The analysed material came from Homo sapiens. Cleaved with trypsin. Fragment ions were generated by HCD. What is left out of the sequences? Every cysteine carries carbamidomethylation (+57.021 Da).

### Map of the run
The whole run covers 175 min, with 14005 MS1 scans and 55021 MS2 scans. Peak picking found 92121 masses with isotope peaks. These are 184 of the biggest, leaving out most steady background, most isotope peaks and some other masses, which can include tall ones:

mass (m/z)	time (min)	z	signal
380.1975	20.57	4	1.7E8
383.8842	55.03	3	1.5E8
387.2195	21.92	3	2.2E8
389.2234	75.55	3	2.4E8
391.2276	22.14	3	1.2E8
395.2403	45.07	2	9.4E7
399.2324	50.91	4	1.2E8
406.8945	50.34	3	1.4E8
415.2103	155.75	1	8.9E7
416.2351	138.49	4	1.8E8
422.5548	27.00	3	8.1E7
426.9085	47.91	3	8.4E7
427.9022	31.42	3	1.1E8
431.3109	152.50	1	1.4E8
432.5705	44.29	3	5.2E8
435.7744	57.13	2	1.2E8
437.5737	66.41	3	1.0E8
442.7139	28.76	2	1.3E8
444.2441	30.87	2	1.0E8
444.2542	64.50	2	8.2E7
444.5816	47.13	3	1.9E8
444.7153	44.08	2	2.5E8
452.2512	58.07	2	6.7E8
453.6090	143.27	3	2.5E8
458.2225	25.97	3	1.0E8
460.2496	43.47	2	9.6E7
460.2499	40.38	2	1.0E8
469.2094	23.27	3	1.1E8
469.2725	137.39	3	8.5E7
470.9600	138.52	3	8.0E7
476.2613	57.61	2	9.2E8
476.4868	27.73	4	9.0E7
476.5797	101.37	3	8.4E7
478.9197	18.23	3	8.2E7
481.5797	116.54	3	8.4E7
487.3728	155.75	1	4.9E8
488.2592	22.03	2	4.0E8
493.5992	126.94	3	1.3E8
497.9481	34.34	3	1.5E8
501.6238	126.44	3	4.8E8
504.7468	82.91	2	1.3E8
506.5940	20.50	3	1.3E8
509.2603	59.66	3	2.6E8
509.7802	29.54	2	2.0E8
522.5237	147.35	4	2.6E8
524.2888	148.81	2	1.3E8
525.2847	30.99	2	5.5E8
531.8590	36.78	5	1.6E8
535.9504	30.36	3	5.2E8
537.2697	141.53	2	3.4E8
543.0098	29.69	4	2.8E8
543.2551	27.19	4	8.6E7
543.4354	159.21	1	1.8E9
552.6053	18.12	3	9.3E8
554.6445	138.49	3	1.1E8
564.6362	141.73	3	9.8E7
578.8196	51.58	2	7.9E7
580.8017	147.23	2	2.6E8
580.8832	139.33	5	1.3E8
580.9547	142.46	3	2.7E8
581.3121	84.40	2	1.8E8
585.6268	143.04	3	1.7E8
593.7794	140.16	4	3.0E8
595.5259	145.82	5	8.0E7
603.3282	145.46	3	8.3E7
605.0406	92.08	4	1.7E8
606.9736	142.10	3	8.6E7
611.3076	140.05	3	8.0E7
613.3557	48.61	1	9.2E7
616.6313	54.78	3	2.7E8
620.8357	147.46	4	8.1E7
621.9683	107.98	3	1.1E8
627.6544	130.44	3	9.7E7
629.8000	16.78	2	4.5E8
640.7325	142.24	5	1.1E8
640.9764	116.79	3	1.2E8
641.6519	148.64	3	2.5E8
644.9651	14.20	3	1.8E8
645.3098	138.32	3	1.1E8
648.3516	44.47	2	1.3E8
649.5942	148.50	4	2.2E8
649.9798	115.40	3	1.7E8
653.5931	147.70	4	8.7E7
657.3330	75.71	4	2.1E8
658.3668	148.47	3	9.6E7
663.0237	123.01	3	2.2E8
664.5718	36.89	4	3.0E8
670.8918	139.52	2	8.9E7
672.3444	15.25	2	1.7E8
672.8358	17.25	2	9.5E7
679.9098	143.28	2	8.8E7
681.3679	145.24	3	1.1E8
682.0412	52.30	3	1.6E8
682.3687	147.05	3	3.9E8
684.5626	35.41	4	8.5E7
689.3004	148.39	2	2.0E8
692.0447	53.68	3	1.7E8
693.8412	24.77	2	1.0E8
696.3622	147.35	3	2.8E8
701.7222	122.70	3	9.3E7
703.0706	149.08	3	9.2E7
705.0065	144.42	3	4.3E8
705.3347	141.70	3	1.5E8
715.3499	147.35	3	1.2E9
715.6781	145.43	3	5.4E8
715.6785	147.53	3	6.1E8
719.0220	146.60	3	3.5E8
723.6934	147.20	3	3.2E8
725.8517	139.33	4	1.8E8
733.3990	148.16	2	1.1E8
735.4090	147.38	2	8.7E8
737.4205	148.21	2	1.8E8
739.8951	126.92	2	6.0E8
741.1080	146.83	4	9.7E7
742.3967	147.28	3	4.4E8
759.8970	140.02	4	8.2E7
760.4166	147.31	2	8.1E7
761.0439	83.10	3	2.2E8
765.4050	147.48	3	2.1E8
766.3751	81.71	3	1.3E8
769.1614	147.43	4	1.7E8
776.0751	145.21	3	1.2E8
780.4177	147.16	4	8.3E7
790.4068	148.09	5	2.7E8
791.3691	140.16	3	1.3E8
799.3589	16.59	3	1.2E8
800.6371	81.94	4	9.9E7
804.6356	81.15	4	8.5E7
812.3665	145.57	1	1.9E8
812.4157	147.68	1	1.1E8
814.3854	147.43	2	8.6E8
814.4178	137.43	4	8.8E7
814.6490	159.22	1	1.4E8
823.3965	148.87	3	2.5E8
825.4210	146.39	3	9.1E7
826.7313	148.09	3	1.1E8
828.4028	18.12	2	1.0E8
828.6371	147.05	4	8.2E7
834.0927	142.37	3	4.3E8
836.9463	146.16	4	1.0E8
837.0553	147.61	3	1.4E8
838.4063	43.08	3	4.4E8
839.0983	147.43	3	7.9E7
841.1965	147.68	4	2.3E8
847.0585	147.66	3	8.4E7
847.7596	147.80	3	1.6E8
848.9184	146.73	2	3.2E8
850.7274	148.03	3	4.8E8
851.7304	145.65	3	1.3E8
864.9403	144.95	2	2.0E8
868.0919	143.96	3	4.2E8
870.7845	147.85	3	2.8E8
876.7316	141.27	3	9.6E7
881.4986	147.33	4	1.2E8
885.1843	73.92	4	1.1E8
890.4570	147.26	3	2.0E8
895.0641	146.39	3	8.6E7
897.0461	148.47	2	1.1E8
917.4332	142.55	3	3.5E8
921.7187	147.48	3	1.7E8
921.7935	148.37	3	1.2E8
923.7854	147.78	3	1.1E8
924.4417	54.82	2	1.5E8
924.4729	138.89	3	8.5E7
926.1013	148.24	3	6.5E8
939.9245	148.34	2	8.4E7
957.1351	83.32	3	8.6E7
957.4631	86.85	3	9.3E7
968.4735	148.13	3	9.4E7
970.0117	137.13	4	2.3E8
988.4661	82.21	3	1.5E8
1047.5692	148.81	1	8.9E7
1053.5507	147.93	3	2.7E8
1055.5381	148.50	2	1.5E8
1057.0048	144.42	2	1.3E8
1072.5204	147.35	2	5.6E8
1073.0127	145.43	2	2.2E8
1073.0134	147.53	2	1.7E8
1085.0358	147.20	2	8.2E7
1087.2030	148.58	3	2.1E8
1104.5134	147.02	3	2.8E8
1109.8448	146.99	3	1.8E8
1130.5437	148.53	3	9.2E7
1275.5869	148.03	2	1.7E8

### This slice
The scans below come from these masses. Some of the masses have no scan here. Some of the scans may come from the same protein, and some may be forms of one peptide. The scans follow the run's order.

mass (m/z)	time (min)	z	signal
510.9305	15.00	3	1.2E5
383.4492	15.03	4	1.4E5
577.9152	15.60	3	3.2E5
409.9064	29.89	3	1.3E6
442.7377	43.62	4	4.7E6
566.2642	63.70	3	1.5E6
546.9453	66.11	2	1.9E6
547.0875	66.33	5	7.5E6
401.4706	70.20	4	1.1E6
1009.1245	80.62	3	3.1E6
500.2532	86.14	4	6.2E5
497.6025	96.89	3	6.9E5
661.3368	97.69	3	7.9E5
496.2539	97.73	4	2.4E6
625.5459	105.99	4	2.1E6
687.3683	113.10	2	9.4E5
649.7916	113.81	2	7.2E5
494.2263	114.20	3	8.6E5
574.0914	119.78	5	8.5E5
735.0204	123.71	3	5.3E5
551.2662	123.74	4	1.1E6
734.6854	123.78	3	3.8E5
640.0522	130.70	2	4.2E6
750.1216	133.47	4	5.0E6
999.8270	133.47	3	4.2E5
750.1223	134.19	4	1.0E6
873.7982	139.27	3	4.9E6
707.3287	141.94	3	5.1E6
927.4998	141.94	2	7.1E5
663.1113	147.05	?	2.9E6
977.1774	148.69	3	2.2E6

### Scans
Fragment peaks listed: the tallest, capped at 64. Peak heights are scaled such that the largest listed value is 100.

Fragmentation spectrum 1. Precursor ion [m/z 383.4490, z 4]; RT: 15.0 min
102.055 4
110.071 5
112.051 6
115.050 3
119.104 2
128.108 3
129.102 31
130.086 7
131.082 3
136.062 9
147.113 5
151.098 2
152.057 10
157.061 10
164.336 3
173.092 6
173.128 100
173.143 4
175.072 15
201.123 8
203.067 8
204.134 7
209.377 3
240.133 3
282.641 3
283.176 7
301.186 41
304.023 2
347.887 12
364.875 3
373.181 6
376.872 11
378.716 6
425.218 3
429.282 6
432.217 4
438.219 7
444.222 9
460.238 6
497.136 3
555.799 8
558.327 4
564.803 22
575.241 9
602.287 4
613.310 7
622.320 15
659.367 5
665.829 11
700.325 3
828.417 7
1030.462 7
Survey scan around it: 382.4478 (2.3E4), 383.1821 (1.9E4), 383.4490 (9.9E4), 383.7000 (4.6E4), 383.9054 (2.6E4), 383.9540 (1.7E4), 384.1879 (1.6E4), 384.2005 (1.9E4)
Assignment: SLSDSREPTEKPGK
P(correct): 99%
From: Zinc finger protein 318 (ZNF318, Q5VUA4)
Peak identities:
102.055 immonium E
129.102 y(1)-H2O
130.086 y(1)-NH3
147.113 y(1)
151.098 y(3)++
173.128 a(2)
175.072 int SD-CO
201.123 b(2)
203.067 int SD
204.134 y(2)
283.176 y(3)-H2O
301.186 y(3)
373.181 int SRE
376.872 y(10)+++
378.716 y(7)++
429.282 y(4)
444.222 y(12)+++
555.799 y(10)-H2O++
558.327 y(5)
564.803 y(10)++
613.310 y(11)-H2O++
622.320 y(11)++
659.367 y(6)
665.829 y(12)++

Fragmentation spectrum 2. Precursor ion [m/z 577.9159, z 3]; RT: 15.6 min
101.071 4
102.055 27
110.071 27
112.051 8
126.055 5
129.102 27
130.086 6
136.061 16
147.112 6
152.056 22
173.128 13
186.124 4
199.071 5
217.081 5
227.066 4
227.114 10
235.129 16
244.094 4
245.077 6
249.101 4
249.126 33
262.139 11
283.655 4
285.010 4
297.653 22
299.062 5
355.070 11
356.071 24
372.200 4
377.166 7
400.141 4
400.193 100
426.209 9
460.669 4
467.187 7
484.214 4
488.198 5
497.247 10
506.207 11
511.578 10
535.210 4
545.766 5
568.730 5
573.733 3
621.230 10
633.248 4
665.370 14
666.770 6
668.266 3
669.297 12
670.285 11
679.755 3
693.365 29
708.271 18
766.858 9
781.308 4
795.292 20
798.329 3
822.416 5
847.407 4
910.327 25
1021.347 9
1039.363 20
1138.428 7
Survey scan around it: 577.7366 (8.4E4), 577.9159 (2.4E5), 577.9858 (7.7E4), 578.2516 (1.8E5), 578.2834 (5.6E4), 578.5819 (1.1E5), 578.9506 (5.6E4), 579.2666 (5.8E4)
Assignment: RENPPVEDSSDEDDK
P(correct): 99%
From: Dolichyl-diphosphooligosaccharide--protein glycosyltransferase subunit STT3B (STT3B, Q8TCJ2)
Peak identities:
102.055 immonium E
129.102 y(1)-H2O
130.086 y(1)-NH3
147.112 y(1)
217.081 int ED-CO
227.066 int ED-H2O
244.094 int EN
245.077 int ED
249.126 b(4)++
262.139 y(2)
297.653 b(5)++
372.200 a(3)
377.166 y(3)
400.193 b(3)
488.198 y(4)-H2O
497.247 b(4)
506.207 y(4)
621.230 y(5)
665.370 a(6)
666.770 y(12)++
693.365 b(6)
708.271 y(6)
795.292 y(7)
822.416 b(7)
910.327 y(8)
1021.347 y(9)-H2O
1039.363 y(9)
1138.428 y(10)

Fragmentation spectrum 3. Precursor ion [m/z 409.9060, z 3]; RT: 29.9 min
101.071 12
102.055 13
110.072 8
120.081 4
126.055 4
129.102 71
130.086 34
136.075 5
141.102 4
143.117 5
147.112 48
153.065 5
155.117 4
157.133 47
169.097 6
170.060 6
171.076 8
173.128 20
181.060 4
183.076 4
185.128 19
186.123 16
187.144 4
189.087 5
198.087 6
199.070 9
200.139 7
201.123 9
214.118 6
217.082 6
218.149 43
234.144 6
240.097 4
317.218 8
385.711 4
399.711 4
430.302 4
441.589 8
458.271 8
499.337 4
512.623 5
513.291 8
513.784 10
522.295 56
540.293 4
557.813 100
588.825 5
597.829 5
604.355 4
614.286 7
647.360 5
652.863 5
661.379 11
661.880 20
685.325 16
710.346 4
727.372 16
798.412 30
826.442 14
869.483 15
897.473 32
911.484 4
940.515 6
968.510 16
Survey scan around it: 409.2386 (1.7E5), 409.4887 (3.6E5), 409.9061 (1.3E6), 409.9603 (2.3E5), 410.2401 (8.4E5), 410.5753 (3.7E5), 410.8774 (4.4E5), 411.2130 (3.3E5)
Assignment: LAQERAEIVAK
P(correct): 99%
From: USP6 N-terminal-like protein (USP6NL, Q92738)
Peak identities:
101.071 immonium Q
102.055 immonium E
129.102 y(1)-H2O
130.086 y(1)-NH3
147.112 y(1)
157.133 a(2)
185.128 b(2)
200.139 y(2)-H2O
201.123 y(2)-NH3
218.149 y(2)
317.218 y(3)
399.711 b(7)++
430.302 y(4)
513.291 y(9)-H2O++
513.784 y(9)-NH3++
522.295 y(9)++
557.813 y(10)++
798.412 b(7)

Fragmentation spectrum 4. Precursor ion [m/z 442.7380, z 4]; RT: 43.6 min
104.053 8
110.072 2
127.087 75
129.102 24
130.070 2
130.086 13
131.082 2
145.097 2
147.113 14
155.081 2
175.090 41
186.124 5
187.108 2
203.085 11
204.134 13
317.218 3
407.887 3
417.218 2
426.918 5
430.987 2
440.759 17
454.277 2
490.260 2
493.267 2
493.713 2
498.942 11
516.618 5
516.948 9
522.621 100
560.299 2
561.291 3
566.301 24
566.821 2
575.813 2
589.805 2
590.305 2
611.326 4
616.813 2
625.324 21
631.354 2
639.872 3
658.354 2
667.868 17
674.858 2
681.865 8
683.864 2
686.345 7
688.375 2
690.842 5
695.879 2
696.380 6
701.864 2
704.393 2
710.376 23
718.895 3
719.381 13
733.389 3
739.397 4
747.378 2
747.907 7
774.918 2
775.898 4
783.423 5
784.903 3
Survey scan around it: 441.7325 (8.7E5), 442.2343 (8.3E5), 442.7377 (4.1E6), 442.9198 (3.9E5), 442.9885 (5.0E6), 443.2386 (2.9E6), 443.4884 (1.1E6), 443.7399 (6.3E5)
Assignment: AMASELREHRAAQLGK
P(correct): 99%
From: PH and SEC7 domain-containing protein 1 (PSD, A5PKW4)
Peak identities:
104.053 immonium M
110.072 immonium H
129.102 y(1)-H2O
130.086 y(1)-NH3
147.113 y(1)
175.090 a(2)
186.124 y(2)-H2O
187.108 y(2)-NH3
203.085 b(2)
204.134 y(2)
317.218 y(3)
426.918 y(11)+++
440.759 y(8)++
498.942 y(13)+++
522.621 y(14)+++
566.301 y(15)+++
631.354 y(11)-NH3++
639.872 y(11)++
695.879 y(12)-NH3++
704.393 y(12)++
739.397 y(13)-NH3++
747.907 y(13)++
774.918 y(14)-NH3++
783.423 y(14)++

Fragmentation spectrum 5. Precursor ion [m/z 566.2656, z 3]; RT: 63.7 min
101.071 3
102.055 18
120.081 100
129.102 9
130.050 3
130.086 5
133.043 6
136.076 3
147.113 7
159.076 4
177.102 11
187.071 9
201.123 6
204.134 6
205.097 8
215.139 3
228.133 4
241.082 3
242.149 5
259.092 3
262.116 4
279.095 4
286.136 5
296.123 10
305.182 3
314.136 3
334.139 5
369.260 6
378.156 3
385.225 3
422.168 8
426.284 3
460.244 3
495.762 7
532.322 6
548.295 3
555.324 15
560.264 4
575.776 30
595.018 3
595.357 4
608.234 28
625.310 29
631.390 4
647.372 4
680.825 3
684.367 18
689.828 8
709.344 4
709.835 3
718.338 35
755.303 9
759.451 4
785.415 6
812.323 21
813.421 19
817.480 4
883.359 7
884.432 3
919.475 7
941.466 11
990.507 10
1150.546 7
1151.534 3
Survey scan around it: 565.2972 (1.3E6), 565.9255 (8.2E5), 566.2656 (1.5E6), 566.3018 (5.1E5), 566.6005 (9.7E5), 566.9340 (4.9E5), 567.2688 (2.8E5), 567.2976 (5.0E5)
Assignment: GGFGEVCACQVRATGK
P(correct): 99%
From: G protein-coupled receptor kinase 5 (GRK5, P34947) (or a close relative)
Peak identities:
101.071 immonium Q
102.055 immonium E
120.081 immonium F
129.102 y(1)-H2O
130.086 y(1)-NH3
133.043 immonium C(cam)
147.113 y(1)
159.076 int TG
177.102 int GF-CO
187.071 int GE
204.134 y(2)
205.097 int GF
228.133 int QV
262.116 b(3)
305.182 y(3)
334.139 int FGE
460.244 y(8)++
495.762 y(9)++
532.322 y(5)
560.264 prec-H2O+++
575.776 y(10)++
625.310 y(11)++
631.390 y(6)
680.825 y(12)-H2O++
689.828 y(12)++
709.344 y(13)-H2O++
709.835 y(13)-NH3++
718.338 y(13)++
759.451 y(7)
919.475 y(8)
990.507 y(9)
1150.546 y(10)

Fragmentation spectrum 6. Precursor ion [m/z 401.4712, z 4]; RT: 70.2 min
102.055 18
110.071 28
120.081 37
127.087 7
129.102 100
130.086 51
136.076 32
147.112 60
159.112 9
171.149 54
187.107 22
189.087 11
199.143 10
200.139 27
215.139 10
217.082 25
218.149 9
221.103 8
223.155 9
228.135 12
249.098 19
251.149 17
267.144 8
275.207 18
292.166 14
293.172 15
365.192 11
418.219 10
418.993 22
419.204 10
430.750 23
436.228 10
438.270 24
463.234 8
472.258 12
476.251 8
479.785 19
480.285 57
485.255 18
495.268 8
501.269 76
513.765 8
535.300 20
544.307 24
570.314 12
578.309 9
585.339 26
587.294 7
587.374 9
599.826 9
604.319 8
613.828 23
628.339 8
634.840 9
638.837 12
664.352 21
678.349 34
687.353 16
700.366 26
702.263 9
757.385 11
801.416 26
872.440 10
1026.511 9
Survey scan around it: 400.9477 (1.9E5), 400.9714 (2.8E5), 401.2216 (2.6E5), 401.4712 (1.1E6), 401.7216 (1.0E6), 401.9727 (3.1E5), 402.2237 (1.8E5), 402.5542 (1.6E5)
Assignment: VVQHLGPATDFYKK
P(correct): 99%
From: Protein transport protein Sec24B (SEC24B, O95487)
Peak identities:
110.071 immonium H
120.081 immonium F
129.102 y(1)-H2O
130.086 y(1)-NH3
136.076 immonium Y
147.112 y(1)
171.149 a(2)
199.143 b(2)
275.207 y(2)
293.172 y(4)++
365.192 int VQH
436.228 int QHLG
438.270 y(3)
476.251 y(8)-H2O++
485.255 y(8)++
513.765 y(9)++
585.339 y(4)
638.837 y(11)++
700.366 y(5)
801.416 y(6)

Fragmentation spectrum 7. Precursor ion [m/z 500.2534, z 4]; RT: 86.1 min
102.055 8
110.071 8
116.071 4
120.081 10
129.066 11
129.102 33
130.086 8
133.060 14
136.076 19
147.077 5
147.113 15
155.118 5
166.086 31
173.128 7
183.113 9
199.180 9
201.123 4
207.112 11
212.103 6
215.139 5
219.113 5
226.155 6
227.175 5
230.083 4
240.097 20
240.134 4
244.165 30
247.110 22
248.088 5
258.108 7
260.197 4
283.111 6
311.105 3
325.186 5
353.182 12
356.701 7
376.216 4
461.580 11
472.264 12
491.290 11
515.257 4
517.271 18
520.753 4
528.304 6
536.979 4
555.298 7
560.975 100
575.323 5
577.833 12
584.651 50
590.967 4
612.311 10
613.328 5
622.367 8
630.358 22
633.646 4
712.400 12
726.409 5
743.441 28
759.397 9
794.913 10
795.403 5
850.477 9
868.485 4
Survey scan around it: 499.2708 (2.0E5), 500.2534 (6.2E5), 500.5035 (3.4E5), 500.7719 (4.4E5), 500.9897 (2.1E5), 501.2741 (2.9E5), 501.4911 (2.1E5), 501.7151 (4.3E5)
Assignment: VM[Oxidation]YAFCRVKDPNSGLPK
P(correct): 90%
From: Drebrin-like protein (DBNL, Q9UJU6)
Peak identities:
120.081 immonium F
129.102 y(1)-H2O
130.086 y(1)-NH3
136.076 immonium Y
147.113 y(1)
183.113 b(2)-CH4SO
219.113 a(2)
226.155 y(2)-H2O
244.165 y(2)
247.110 b(2)
356.701 y(7)++
633.646 y(16)+++
712.400 y(7)
759.397 y(13)++
794.913 y(14)++

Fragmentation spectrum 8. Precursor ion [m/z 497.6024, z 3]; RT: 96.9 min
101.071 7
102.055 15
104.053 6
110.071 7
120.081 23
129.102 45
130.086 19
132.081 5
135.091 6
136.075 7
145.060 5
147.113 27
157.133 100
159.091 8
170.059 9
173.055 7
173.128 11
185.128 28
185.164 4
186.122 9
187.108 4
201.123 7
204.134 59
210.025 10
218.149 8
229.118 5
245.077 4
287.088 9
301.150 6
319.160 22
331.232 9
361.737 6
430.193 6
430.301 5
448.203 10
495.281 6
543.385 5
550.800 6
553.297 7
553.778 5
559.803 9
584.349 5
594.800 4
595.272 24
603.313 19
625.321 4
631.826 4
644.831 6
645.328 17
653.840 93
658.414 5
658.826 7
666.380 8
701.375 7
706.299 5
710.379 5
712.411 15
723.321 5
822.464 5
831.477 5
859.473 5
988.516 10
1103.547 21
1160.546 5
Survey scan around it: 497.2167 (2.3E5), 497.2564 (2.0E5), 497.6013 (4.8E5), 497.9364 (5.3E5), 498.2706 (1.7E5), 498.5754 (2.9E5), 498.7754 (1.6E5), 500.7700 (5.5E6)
Assignment: ALTVRNLQFEDGK
P(correct): 99%
From: Mitochondrial 10-formyltetrahydrofolate dehydrogenase (ALDH1L2, Q3SY69)
Peak identities:
101.071 immonium Q
102.055 immonium E
120.081 immonium F
129.102 y(1)-H2O
130.086 y(1)-NH3
145.060 int DG-CO
147.113 y(1)
157.133 a(2)
173.055 int DG
173.128 int TV-CO
185.128 b(2)
186.122 y(2)-H2O
187.108 y(2)-NH3
201.123 int TV
204.134 y(2)
245.077 int ED
301.150 y(3)-H2O
319.160 y(3)
430.193 y(4)-H2O
448.203 y(4)
553.778 y(9)++
594.800 y(10)-NH3++
595.272 y(5)
603.313 y(10)++
644.831 y(11)-H2O++
645.328 y(11)-NH3++
653.840 y(11)++
701.375 y(12)-H2O++
706.299 y(6)-NH3
710.379 y(12)++

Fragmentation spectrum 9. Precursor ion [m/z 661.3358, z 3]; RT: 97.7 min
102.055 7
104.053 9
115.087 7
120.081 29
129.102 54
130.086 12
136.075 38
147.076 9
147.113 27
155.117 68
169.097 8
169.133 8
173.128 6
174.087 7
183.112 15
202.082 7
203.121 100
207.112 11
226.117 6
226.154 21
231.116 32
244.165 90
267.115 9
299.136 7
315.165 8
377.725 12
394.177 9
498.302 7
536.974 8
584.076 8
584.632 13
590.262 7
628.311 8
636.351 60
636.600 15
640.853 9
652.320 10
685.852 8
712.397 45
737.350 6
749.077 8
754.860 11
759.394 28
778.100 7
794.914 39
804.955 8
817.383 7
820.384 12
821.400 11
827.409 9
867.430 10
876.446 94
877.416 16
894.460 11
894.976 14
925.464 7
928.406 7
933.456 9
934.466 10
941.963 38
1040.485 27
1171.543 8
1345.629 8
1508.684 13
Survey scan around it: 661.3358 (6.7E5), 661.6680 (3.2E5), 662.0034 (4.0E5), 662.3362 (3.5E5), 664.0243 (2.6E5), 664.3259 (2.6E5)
Relative to scan 7, this peptide measures about 16.00 Da lighter. Recurring here: that scan's y(1), y(2), y(7), y(13)++ and y(14)++. Shifted by that mass, divided by the ion's charge: that scan's b(2) to 231.116, y(16)+++ to 628.311.
Assignment: VMYAFCRVKDPNSGLPK
P(correct): 99%
From: Drebrin-like protein (DBNL, Q9UJU6)
Peak identities:
104.053 immonium M
120.081 immonium F
129.102 y(1)-H2O
130.086 y(1)-NH3
136.075 immonium Y
147.113 y(1)
174.087 int NS-CO
202.082 int NS
203.121 a(2)
226.154 y(2)-H2O
231.116 b(2)
244.165 y(2)
299.136 int PNS
394.177 b(3)
584.632 y(15)+++
628.311 y(16)+++
712.397 y(7)
759.394 y(13)++
794.914 y(14)++
876.446 y(15)++
928.406 b(7)
933.456 y(16)-NH3++
941.963 y(16)++

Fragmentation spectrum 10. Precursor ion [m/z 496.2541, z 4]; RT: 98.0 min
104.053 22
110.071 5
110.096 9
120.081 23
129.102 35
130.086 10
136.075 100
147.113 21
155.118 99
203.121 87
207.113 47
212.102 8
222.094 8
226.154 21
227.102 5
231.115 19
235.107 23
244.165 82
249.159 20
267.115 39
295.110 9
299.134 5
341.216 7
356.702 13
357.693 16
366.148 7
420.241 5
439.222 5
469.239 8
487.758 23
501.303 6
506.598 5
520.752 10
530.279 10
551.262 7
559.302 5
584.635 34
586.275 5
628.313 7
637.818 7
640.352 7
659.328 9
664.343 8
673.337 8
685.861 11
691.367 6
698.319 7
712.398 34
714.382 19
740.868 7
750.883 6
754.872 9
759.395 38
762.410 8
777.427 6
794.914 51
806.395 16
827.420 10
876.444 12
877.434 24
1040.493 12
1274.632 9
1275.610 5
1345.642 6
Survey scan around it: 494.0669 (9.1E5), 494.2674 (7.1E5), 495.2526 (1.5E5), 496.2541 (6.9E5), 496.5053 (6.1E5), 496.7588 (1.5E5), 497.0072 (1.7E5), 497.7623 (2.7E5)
Same neutral mass as scan 9, at another charge and at about the same time. Recurring here: scan 9's y(1), y(2), y(7), y(13)++, y(14)++, y(15)++, y(15)+++ and y(16)+++.
Assignment: VMYAFCRVKDPNSGLPK
P(correct): 99%
From: Drebrin-like protein (DBNL, Q9UJU6)
Peak identities:
104.053 immonium M
120.081 immonium F
129.102 y(1)-H2O
130.086 y(1)-NH3
136.075 immonium Y
147.113 y(1)
203.121 a(2)
207.113 int YA-CO
212.102 int PN
226.154 y(2)-H2O
231.115 b(2)
235.107 int YA
244.165 y(2)
267.115 int MY-CO
295.110 int MY
299.134 int PNS
356.702 y(7)++
366.148 int MYA
469.239 int PNSGL
501.303 y(5)
506.598 y(13)+++
530.279 y(14)+++
584.635 y(15)+++
628.313 y(16)+++
685.861 y(12)++
712.398 y(7)
750.883 y(13)-NH3++
759.395 y(13)++
794.914 y(14)++
827.420 y(8)
876.444 y(15)++

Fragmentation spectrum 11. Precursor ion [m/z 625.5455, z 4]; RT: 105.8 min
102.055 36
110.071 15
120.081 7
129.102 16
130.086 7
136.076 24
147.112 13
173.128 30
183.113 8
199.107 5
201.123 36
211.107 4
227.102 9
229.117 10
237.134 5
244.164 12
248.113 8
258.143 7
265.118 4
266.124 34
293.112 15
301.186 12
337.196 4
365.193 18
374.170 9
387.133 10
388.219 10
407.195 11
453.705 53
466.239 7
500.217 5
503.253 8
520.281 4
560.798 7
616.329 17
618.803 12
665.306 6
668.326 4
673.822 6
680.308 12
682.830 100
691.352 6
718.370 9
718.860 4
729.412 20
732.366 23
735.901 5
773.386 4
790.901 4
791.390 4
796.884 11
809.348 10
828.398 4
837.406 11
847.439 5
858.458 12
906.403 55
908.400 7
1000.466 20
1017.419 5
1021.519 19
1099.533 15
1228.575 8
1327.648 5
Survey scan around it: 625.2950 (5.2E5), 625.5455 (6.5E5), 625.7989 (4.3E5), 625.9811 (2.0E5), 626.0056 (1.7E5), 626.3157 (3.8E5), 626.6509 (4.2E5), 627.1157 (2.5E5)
Assignment: GAHVTINARAEEDVEPECIMEK isolated at M+1
P(correct): 99%
From: Drebrin-like protein (DBNL, Q9UJU6)
Peak identities:
102.055 immonium E
110.071 immonium H
129.102 y(1)-H2O
130.086 y(1)-NH3
147.112 y(1)
173.128 int VT-CO
183.113 int VT-H2O
199.107 int EP-CO
201.123 int VT
211.107 int VE-H2O
227.102 int EP
229.117 int VE
237.134 int HV
248.113 b(3)-H2O
258.143 y(2)-H2O
266.124 b(3)
337.196 a(4)
365.193 b(4)
387.133 int PEC
407.195 y(3)
453.705 y(7)++
466.239 b(5)
500.217 int PECI
503.253 y(4)-NH3
520.281 y(4)
560.798 b(11)++
673.822 b(13)-H2O++
680.308 y(5)
682.830 b(13)++
732.366 b(14)++
796.884 b(15)++
809.348 y(6)
906.403 y(7)

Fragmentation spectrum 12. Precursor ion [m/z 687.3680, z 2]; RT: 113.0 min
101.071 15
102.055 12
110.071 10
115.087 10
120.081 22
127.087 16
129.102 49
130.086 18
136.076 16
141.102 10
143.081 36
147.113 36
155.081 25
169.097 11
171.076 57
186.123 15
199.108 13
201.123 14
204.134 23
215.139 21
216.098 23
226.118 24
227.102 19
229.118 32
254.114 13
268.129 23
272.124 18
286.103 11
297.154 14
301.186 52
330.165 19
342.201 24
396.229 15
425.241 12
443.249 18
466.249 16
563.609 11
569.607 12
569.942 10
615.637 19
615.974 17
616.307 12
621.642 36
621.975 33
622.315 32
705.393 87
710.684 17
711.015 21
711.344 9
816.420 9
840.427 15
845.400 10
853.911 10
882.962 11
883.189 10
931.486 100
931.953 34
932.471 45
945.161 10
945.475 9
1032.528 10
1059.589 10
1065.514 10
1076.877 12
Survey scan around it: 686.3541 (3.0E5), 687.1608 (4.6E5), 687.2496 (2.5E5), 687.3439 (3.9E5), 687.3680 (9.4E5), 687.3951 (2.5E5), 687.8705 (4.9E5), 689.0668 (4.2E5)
Assignment: LDLTPEPGAAVYK
P(correct): 85%
Other candidates: other (15%)
From: PH and SEC7 domain-containing protein 1 (PSD, A5PKW4)
Peak identities:
102.055 immonium E
129.102 y(1)-H2O
130.086 y(1)-NH3
136.076 immonium Y
147.113 y(1)
201.123 a(2)
226.118 int PGA
229.118 b(2)
297.154 int PGAA
330.165 int DLT
342.201 b(3)
425.241 b(4)-H2O
443.249 b(4)
466.249 y(9)++
622.315 y(12)-NH3++
705.393 y(7)
816.420 y(8)-H2O
931.486 y(9)
1032.528 y(10)

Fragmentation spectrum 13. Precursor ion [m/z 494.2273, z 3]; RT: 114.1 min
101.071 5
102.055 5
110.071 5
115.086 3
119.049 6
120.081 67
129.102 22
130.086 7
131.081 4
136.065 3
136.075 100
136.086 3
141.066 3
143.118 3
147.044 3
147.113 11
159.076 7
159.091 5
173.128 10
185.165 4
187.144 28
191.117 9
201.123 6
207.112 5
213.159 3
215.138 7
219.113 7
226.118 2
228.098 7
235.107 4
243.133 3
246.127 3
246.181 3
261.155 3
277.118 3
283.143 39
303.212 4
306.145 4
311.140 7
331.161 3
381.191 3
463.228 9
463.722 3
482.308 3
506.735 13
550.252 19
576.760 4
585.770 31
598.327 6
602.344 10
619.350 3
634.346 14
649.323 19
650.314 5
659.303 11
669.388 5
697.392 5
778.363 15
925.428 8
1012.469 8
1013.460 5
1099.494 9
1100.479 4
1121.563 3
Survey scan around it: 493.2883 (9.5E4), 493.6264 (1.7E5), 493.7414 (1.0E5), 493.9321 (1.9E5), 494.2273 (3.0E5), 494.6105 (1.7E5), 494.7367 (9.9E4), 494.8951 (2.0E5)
Assignment: YFASSFEWCRK
P(correct): 99%
From: F-box only protein 2 (FBXO2, Q9UK22)
Peak identities:
102.055 immonium E
120.081 immonium F
129.102 y(1)-H2O
130.086 y(1)-NH3
131.081 int AS-CO
136.075 immonium Y
141.066 int AS-H2O
147.113 y(1)
159.076 int AS
159.091 immonium W
191.117 int FA-CO
207.112 int SF-CO
219.113 int FA
235.107 int SF
277.118 int FE
283.143 a(2)
303.212 y(2)
306.145 int FAS
311.140 b(2)
463.228 y(6)++
506.735 y(7)++
550.252 y(8)++
576.760 y(9)-H2O++
585.770 y(9)++
649.323 y(4)
659.303 y(10)++
778.363 y(5)
925.428 y(6)
1012.469 y(7)
1099.494 y(8)

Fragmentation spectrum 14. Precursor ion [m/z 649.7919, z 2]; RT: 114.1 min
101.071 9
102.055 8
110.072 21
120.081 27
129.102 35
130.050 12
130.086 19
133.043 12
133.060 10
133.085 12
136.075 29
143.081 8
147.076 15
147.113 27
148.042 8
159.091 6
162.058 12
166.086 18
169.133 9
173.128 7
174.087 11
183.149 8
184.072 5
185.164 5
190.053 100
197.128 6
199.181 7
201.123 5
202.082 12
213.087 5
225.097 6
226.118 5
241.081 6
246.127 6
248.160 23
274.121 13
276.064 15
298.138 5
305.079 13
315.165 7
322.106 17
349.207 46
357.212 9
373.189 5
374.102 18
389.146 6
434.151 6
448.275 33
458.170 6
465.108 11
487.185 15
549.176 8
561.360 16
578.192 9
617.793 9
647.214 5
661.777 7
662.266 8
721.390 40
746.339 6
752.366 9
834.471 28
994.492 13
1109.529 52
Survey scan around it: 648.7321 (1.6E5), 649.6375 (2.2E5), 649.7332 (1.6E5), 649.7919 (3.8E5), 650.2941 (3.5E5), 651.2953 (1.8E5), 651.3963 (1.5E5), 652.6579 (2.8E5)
Assignment: [Acetyl]-M[Oxidation]DCLCIVTTK
P(correct): 99%
From: Disks large homolog 4 (DLG4, P78352)
Peak identities:
129.102 y(1)-H2O
130.086 y(1)-NH3
133.043 immonium C(cam)
147.113 y(1)
162.058 a(1)
173.128 int VT-CO
190.053 b(1)
201.123 int VT
241.081 b(2)-CH4SO
246.127 int CL-CO
248.160 y(2)
274.121 int CL
276.064 int DC
305.079 b(2)
349.207 y(3)
373.189 int CIV
389.146 int DCL
434.151 int CLC
448.275 y(4)
465.108 b(3)
549.176 int DCLC
561.360 y(5)
578.192 b(4)
617.793 prec-CH4SO++
721.390 y(6)
834.471 y(7)
1109.529 y(9)

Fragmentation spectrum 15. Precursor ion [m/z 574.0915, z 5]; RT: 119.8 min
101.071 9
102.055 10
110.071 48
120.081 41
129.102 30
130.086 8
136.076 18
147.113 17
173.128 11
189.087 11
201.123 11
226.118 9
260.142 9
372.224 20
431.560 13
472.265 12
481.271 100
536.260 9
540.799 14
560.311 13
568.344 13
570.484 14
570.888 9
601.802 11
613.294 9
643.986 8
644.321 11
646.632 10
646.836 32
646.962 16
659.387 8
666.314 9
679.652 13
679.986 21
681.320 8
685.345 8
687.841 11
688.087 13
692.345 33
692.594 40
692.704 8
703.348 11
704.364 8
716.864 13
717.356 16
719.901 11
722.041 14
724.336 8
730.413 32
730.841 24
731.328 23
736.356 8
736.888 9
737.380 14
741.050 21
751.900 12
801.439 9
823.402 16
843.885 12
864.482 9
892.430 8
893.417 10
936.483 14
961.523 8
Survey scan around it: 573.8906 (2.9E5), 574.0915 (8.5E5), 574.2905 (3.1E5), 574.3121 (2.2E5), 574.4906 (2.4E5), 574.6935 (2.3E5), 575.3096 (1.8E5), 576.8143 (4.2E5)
Assignment: VTDRFGFLHEEELPDHNVAVERQK isolated at M+1
P(correct): 99%
From: USP6 N-terminal-like protein (USP6NL, Q92738)
Peak identities:
101.071 immonium Q
102.055 immonium E
110.071 immonium H
120.081 immonium F
129.102 y(1)-H2O
130.086 y(1)-NH3
147.113 y(1)
173.128 a(2)
201.123 b(2)
431.560 y(11)+++
472.265 y(8)++
540.799 y(9)++
560.311 y(4)
570.484 prec-NH3^5
601.802 b(10)++
643.986 y(16)+++
644.321 y(16)+++ M+1
646.836 y(11)++
659.387 y(5)
666.314 b(11)++
679.652 b(17)+++
679.986 b(17)+++ M+1
730.413 y(6)
730.841 b(12)++
736.356 b(19)+++
823.402 b(7)
893.417 b(15)++
936.483 b(8)

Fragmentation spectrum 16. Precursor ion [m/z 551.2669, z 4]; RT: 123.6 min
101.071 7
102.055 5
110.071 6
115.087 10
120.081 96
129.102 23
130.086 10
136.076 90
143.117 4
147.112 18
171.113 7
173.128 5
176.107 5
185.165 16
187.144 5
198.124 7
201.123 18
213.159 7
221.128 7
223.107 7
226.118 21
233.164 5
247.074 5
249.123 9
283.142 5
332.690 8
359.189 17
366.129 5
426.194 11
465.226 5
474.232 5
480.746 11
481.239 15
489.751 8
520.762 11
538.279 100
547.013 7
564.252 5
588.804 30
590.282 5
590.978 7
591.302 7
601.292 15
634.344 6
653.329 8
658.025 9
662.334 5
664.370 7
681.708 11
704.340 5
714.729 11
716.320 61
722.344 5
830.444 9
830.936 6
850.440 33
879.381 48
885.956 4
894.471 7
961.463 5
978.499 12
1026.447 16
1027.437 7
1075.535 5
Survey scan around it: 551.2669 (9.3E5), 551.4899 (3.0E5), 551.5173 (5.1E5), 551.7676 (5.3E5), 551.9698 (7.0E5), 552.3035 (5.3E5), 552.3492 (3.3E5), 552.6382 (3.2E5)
Assignment: DIRESDYFTPQGEFRVDK
P(correct): 99%
From: Dolichyl-diphosphooligosaccharide--protein glycosyltransferase subunit STT3B (STT3B, Q8TCJ2)
Peak identities:
101.071 immonium Q
102.055 immonium E
120.081 immonium F
129.102 y(1)-H2O
130.086 y(1)-NH3
136.076 immonium Y
147.112 y(1)
198.124 int PQ-CO
201.123 a(2)
226.118 int PQ
249.123 b(4)-NH3++
332.690 y(5)++
359.189 y(9)+++
366.129 int SDY
474.232 int FTPQ
480.746 y(8)-H2O++
481.239 y(8)-NH3++
489.751 y(8)++
538.279 y(9)++
547.013 prec-NH3++++
564.252 b(9)++
588.804 y(10)++
601.292 b(5)
653.329 y(11)-H2O++
662.334 y(11)++
664.370 y(5)
716.320 b(6)
850.440 y(7)
879.381 b(7)
961.463 y(8)-NH3
978.499 y(8)
1026.447 b(8)

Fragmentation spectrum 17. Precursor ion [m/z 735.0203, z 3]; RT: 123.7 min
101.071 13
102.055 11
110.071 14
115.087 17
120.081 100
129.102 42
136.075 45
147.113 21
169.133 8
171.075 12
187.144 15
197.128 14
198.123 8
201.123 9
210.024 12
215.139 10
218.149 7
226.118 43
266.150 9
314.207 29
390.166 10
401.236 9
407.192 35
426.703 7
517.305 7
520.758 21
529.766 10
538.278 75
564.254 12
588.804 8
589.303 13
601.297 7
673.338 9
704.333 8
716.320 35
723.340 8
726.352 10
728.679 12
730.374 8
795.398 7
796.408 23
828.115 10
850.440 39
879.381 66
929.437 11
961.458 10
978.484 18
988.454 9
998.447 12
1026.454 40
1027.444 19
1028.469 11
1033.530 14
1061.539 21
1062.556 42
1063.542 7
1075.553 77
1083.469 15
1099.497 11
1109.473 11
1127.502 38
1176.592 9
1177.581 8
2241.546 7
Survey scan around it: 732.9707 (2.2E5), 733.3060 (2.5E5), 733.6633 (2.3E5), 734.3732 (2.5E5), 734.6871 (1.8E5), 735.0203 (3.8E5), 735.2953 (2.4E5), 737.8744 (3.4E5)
Assignment: DIRESDYFTPQGEFRVDK isolated at M+1
P(correct): 99%
From: Dolichyl-diphosphooligosaccharide--protein glycosyltransferase subunit STT3B (STT3B, Q8TCJ2)
Peak identities:
101.071 immonium Q
102.055 immonium E
120.081 immonium F
129.102 y(1)-H2O
136.075 immonium Y
147.113 y(1)
198.123 int PQ-CO
201.123 a(2)
226.118 int PQ
517.305 y(4)
529.766 y(9)-NH3++
538.278 y(9)++
564.254 b(9)++
588.804 y(10)++
589.303 y(10)++ M+1
601.297 b(5)
716.320 b(6)
728.679 prec-H2O+++
850.440 y(7)
879.381 b(7)
1026.454 b(8)
1028.469 b(17)++
1075.553 y(9)
1099.497 a(9)
1109.473 b(9)-H2O
1127.502 b(9)
1176.592 y(10)

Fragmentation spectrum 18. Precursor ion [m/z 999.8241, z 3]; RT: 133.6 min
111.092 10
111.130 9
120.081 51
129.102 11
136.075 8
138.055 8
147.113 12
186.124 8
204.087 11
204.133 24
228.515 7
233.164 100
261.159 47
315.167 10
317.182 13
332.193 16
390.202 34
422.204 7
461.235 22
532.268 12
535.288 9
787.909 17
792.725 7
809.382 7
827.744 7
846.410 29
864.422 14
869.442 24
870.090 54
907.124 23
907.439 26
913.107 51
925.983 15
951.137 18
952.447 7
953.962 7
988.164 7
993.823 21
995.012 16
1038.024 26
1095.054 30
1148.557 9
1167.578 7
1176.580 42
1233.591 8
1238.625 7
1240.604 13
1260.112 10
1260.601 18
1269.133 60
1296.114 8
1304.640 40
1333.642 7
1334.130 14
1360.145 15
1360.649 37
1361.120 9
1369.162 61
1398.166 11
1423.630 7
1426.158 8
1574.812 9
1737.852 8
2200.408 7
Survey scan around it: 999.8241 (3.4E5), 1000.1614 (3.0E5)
Assignment: FIEAGQYNSHLYGTSVQSVREVAEQGK
P(correct): 99%
From: Disks large homolog 4 (DLG4, P78352)
Peak identities:
120.081 immonium F
129.102 y(1)-H2O
136.075 immonium Y
147.113 y(1)
186.124 y(2)-H2O
204.133 y(2)
233.164 a(2)
261.159 b(2)
315.167 y(3)-NH3
332.193 y(3)
390.202 b(3)
461.235 b(4)
532.268 y(5)
787.909 y(15)++
809.382 b(7)
869.442 y(16)++
870.090 y(24)+++
913.107 y(25)+++
925.983 y(17)++
993.823 prec-H2O+++
1038.024 y(19)++
1095.054 y(20)++
1167.578 y(21)-H2O++
1176.580 y(21)++
1240.604 y(22)++
1260.112 b(23)-H2O++
1260.601 b(11)
1269.133 b(23)++
1296.114 y(24)-NH3++
1304.640 y(24)++
1333.642 b(24)++
1360.145 y(25)-H2O++
1360.649 y(25)-NH3++
1369.162 y(25)++
1574.812 y(15)

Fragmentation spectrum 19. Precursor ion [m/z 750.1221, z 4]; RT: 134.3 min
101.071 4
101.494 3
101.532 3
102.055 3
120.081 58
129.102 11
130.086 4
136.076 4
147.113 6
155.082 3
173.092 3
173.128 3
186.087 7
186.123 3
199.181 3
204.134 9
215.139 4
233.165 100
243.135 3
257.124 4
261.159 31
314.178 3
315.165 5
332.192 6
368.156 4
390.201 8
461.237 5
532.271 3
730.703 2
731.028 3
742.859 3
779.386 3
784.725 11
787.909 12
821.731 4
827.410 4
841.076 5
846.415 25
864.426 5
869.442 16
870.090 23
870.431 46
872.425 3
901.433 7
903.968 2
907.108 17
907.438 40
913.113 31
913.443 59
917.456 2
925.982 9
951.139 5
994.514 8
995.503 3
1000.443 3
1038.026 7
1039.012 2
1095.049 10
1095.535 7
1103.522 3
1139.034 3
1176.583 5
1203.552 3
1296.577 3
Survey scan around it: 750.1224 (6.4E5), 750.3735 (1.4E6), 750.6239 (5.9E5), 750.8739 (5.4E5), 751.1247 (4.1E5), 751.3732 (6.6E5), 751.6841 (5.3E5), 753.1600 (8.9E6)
The same neutral mass as scan 18, in a different charge state. Recurring here: scan 18's y(15)++, y(16)++, y(17)++, y(19)++, y(20)++, y(21)++, y(24)+++ and y(25)+++.
Assignment: FIEAGQYNSHLYGTSVQSVREVAEQGK
P(correct): 99%
From: Disks large homolog 4 (DLG4, P78352)
Peak identities:
101.071 immonium Q
102.055 immonium E
120.081 immonium F
129.102 y(1)-H2O
130.086 y(1)-NH3
136.076 immonium Y
147.113 y(1)
186.087 int GQ
186.123 y(2)-H2O
204.134 y(2)
215.139 int IE-CO
233.165 a(2)
243.135 int IE
257.124 int AGQ
261.159 b(2)
315.165 y(3)-NH3
332.192 y(3)
390.201 b(3)
461.237 b(4)
532.271 y(5)
784.725 y(21)+++
787.909 y(15)++
827.410 y(22)+++
846.415 b(23)+++
869.442 y(16)++
870.090 y(24)+++
870.431 y(24)+++ M+1
913.113 y(25)+++
913.443 y(25)+++ M+1
925.982 y(17)++
994.514 y(18)++
1038.026 y(19)++
1095.049 y(20)++
1176.583 y(21)++

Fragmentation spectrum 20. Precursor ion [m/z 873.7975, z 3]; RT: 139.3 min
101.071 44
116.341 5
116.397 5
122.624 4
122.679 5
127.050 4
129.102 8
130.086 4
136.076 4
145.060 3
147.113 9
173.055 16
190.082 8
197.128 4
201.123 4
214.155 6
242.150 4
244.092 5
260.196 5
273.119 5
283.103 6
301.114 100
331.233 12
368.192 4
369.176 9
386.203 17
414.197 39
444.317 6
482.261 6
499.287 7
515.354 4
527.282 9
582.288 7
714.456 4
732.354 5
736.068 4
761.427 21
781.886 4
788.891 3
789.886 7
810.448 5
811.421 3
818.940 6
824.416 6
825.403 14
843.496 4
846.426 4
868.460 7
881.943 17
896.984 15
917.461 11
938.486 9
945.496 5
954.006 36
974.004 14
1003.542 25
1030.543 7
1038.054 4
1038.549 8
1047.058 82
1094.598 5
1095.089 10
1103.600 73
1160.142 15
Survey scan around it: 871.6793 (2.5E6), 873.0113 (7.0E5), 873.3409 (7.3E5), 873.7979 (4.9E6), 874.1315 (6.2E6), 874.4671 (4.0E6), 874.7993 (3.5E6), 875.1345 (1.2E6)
Assignment: GDQILSVNGVDLRNASHEQAAIALK
P(correct): 99%
From: Disks large homolog 4 (DLG4, P78352)
Peak identities:
101.071 immonium Q
129.102 y(1)-H2O
130.086 y(1)-NH3
145.060 a(2)
147.113 y(1)
173.055 b(2)
201.123 int LS
214.155 int QI-CO
242.150 int QI
244.092 int DQ
260.196 y(2)
273.119 a(3)
283.103 b(3)-H2O
301.114 b(3)
331.233 y(3)
386.203 a(4)
414.197 b(4)
444.317 y(4)
482.261 y(9)-NH3++
499.287 a(5)
515.354 y(5)
527.282 b(5)
714.456 y(7)
761.427 y(14)++
811.421 b(16)-H2O++
818.940 y(15)++
843.496 y(8)
896.984 y(17)++
945.496 y(18)-NH3++
954.006 y(18)++
1003.542 y(19)++
1038.054 y(20)-H2O++
1038.549 y(20)-NH3++
1047.058 y(20)++
1094.598 y(21)-H2O++
1095.089 y(21)-NH3++
1103.600 y(21)++
1160.142 y(22)++

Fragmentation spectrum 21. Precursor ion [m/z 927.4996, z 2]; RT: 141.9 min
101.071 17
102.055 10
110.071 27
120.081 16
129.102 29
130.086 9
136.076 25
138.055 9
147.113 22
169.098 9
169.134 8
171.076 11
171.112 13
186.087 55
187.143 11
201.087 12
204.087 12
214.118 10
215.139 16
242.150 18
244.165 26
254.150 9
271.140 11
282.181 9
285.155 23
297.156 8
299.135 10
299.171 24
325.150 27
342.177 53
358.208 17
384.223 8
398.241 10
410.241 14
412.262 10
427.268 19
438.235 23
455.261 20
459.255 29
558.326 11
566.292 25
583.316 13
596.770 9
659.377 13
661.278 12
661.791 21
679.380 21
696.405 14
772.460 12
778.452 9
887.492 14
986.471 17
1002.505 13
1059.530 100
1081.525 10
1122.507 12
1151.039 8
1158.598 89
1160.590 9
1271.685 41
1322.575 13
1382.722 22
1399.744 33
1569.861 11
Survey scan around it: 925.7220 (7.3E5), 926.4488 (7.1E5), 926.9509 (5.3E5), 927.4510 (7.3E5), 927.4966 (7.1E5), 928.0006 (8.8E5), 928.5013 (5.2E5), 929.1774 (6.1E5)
Assignment: AAAALGQLFEGM[Oxidation]KAFKGK
P(correct): 90%
From: a variant or close relative of Branched-chain-amino-acid aminotransferase, mitochondrial (BCAT2, O15382)
Peak identities:
101.071 immonium Q
102.055 immonium E
120.081 immonium F
129.102 y(1)-H2O
130.086 y(1)-NH3
147.113 y(1)
214.118 b(3)
242.150 int ALG
285.155 b(4)
299.171 int LGQ
398.241 b(5)
427.268 a(6)
455.261 b(6)
566.292 b(7)-NH3
583.316 b(7)
679.380 b(8)-NH3
696.405 b(8)
1158.598 y(10)
1271.685 y(11)
1382.722 y(12)-NH3
1399.744 y(12)
1569.861 y(14)

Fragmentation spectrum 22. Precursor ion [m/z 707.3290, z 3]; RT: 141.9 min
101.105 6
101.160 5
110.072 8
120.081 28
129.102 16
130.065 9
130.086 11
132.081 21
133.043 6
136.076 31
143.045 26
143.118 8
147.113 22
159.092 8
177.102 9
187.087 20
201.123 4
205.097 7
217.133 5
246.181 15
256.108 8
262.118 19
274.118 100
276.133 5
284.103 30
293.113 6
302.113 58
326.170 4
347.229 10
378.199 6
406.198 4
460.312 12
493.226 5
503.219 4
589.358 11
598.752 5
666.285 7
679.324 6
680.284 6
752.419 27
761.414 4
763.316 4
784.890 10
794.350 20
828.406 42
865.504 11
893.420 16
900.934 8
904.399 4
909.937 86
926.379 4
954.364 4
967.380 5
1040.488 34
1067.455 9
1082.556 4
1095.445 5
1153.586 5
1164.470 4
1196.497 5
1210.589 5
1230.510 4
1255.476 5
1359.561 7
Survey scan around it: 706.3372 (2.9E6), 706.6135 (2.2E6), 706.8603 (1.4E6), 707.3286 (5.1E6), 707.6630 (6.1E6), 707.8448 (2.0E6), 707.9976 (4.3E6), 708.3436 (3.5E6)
Assignment: DWYSGRSDAGCLYELTVK
P(correct): 99%
From: F-box only protein 2 (FBXO2, Q9UK22)
Peak identities:
129.102 y(1)-H2O
130.086 y(1)-NH3
133.043 immonium C(cam)
136.076 immonium Y
147.113 y(1)
159.092 immonium W
201.123 int TV
246.181 y(2)
274.118 a(2)
284.103 b(2)-H2O
293.113 int YE
302.113 b(2)
347.229 y(3)
406.198 int LYE
460.312 y(4)
589.358 y(5)
752.419 y(6)
784.890 y(14)++
828.406 y(15)++
865.504 y(7)
900.934 y(16)-H2O++
909.937 y(16)++
1067.455 a(10)
1082.556 y(9)
1095.445 b(10)
1153.586 y(10)
1255.476 b(11)

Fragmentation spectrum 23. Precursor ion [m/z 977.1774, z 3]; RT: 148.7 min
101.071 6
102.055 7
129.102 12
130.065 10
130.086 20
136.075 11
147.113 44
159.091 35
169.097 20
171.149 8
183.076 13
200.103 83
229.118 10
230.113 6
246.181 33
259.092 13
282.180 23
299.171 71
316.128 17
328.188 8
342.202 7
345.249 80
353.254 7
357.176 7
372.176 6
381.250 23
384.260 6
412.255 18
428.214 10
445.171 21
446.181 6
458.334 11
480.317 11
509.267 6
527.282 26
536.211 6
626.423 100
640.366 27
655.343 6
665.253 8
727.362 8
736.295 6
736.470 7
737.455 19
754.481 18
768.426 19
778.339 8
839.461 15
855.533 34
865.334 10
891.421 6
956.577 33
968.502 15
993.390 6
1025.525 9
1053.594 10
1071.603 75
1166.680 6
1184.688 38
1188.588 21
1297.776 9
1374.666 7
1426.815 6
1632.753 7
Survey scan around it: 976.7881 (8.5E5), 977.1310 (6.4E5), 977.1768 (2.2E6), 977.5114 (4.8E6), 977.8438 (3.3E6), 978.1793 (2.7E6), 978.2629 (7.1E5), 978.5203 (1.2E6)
Assignment: AQVIDLQAEGYWEELLDTTQPAIVVK
P(correct): 99%
From: F-box only protein 2 (FBXO2, Q9UK22)
Peak identities:
101.071 immonium Q
102.055 immonium E
129.102 y(1)-H2O
130.086 y(1)-NH3
136.075 immonium Y
147.113 y(1)
159.091 immonium W
169.097 int PA
183.076 b(2)-NH3
200.103 b(2)
229.118 int ID
230.113 int TQ
246.181 y(2)
259.092 int EE
282.180 int PAI
299.171 b(3)
316.128 int WE
328.188 int VID
342.202 int IDL
345.249 y(3)
357.176 int DLQ
372.176 int EEL
381.250 int PAIV
384.260 a(4)
412.255 b(4)
428.214 int DLQA
445.171 int WEE
458.334 y(4)
480.317 int PAIVV
509.267 b(5)-H2O
527.282 b(5)
536.211 int EGYW
626.423 y(6)
640.366 b(6)
737.455 y(7)-NH3
754.481 y(7)
768.426 b(7)
839.461 b(8)
855.533 y(8)
956.577 y(9)
968.502 b(9)
1025.525 b(10)
1053.594 y(10)-H2O
1071.603 y(10)
1166.680 y(11)-H2O
1184.688 y(11)
1188.588 b(11)
1297.776 y(12)
1374.666 b(12)
1426.815 y(13)
1632.753 b(14)

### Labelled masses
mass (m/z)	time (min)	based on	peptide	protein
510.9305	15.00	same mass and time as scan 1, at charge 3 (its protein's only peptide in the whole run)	SLSDSREPTEKPGK	ZNF318 (rests on one peptide)
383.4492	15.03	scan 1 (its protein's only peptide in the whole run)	SLSDSREPTEKPGK	ZNF318 (rests on one peptide)
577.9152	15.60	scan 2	RENPPVEDSSDEDDK	STT3B
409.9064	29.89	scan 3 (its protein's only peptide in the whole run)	LAQERAEIVAK	USP6NL (rests on one peptide)
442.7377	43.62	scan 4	AMASELREHRAAQLGK	PSD
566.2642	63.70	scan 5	GGFGEVCACQVRATGK	GRK5 (or a close relative)
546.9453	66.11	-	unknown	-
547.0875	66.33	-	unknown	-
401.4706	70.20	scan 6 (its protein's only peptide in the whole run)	VVQHLGPATDFYKK	SEC24B (rests on one peptide)
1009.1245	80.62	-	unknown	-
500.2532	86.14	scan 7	VM[Oxidation]YAFCRVKDPNSGLPK	DBNL
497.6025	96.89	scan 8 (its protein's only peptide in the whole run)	ALTVRNLQFEDGK	ALDH1L2 (rests on one peptide)
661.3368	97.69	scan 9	VMYAFCRVKDPNSGLPK	DBNL
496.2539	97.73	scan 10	VMYAFCRVKDPNSGLPK	DBNL
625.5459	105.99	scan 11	GAHVTINARAEEDVEPECIMEK isolated at M+1	DBNL
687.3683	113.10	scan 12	LDLTPEPGAAVYK	PSD
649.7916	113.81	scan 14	[Acetyl]-M[Oxidation]DCLCIVTTK	DLG4
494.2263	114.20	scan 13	YFASSFEWCRK	FBXO2
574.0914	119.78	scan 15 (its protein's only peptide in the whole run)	VTDRFGFLHEEELPDHNVAVERQK isolated at M+1	USP6NL (rests on one peptide)
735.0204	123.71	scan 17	DIRESDYFTPQGEFRVDK isolated at M+1	STT3B
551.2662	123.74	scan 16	DIRESDYFTPQGEFRVDK	STT3B
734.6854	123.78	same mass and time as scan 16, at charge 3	DIRESDYFTPQGEFRVDK	STT3B
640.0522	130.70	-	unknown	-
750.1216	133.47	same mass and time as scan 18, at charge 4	FIEAGQYNSHLYGTSVQSVREVAEQGK	DLG4
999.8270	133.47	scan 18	FIEAGQYNSHLYGTSVQSVREVAEQGK	DLG4
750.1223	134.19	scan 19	FIEAGQYNSHLYGTSVQSVREVAEQGK	DLG4
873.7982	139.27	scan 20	GDQILSVNGVDLRNASHEQAAIALK	DLG4
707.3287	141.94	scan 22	DWYSGRSDAGCLYELTVK	FBXO2
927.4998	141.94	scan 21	AAAALGQLFEGM[Oxidation]KAFKGK	a variant or close relative of BCAT2
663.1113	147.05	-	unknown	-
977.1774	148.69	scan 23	AQVIDLQAEGYWEELLDTTQPAIVVK	FBXO2

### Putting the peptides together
- Scans 2, 16 and 17: 2 peptides of Dolichyl-diphosphooligosaccharide--protein glycosyltransferase subunit STT3B (STT3B, Q8TCJ2). These scans cover residues 490-504 and 689-706 of its 826 residues.
- Scans 3 and 15: 2 peptides of USP6 N-terminal-like protein (USP6NL, Q92738). These scans cover residues 11-21 and 44-67 of its 828 residues.
- Scans 4 and 12: 2 peptides of PH and SEC7 domain-containing protein 1 (PSD, A5PKW4). These scans cover residues 747-759 and 913-928 of its 1024 residues.
- Scans 7, 9, 10 and 11: 2 peptides of Drebrin-like protein (DBNL, Q9UJU6). These scans cover residues 62-78 and 110-131 of its 430 residues.
- Scans 13, 22 and 23: 3 peptides of F-box only protein 2 (FBXO2, Q9UK22). These scans cover residues 168-222 of its 296 residues.
- Scans 14, 18, 19 and 20: 3 peptides of Disks large homolog 4 (DLG4, P78352). These scans cover residues 1-10, 356-380 and 598-624 of its 724 residues.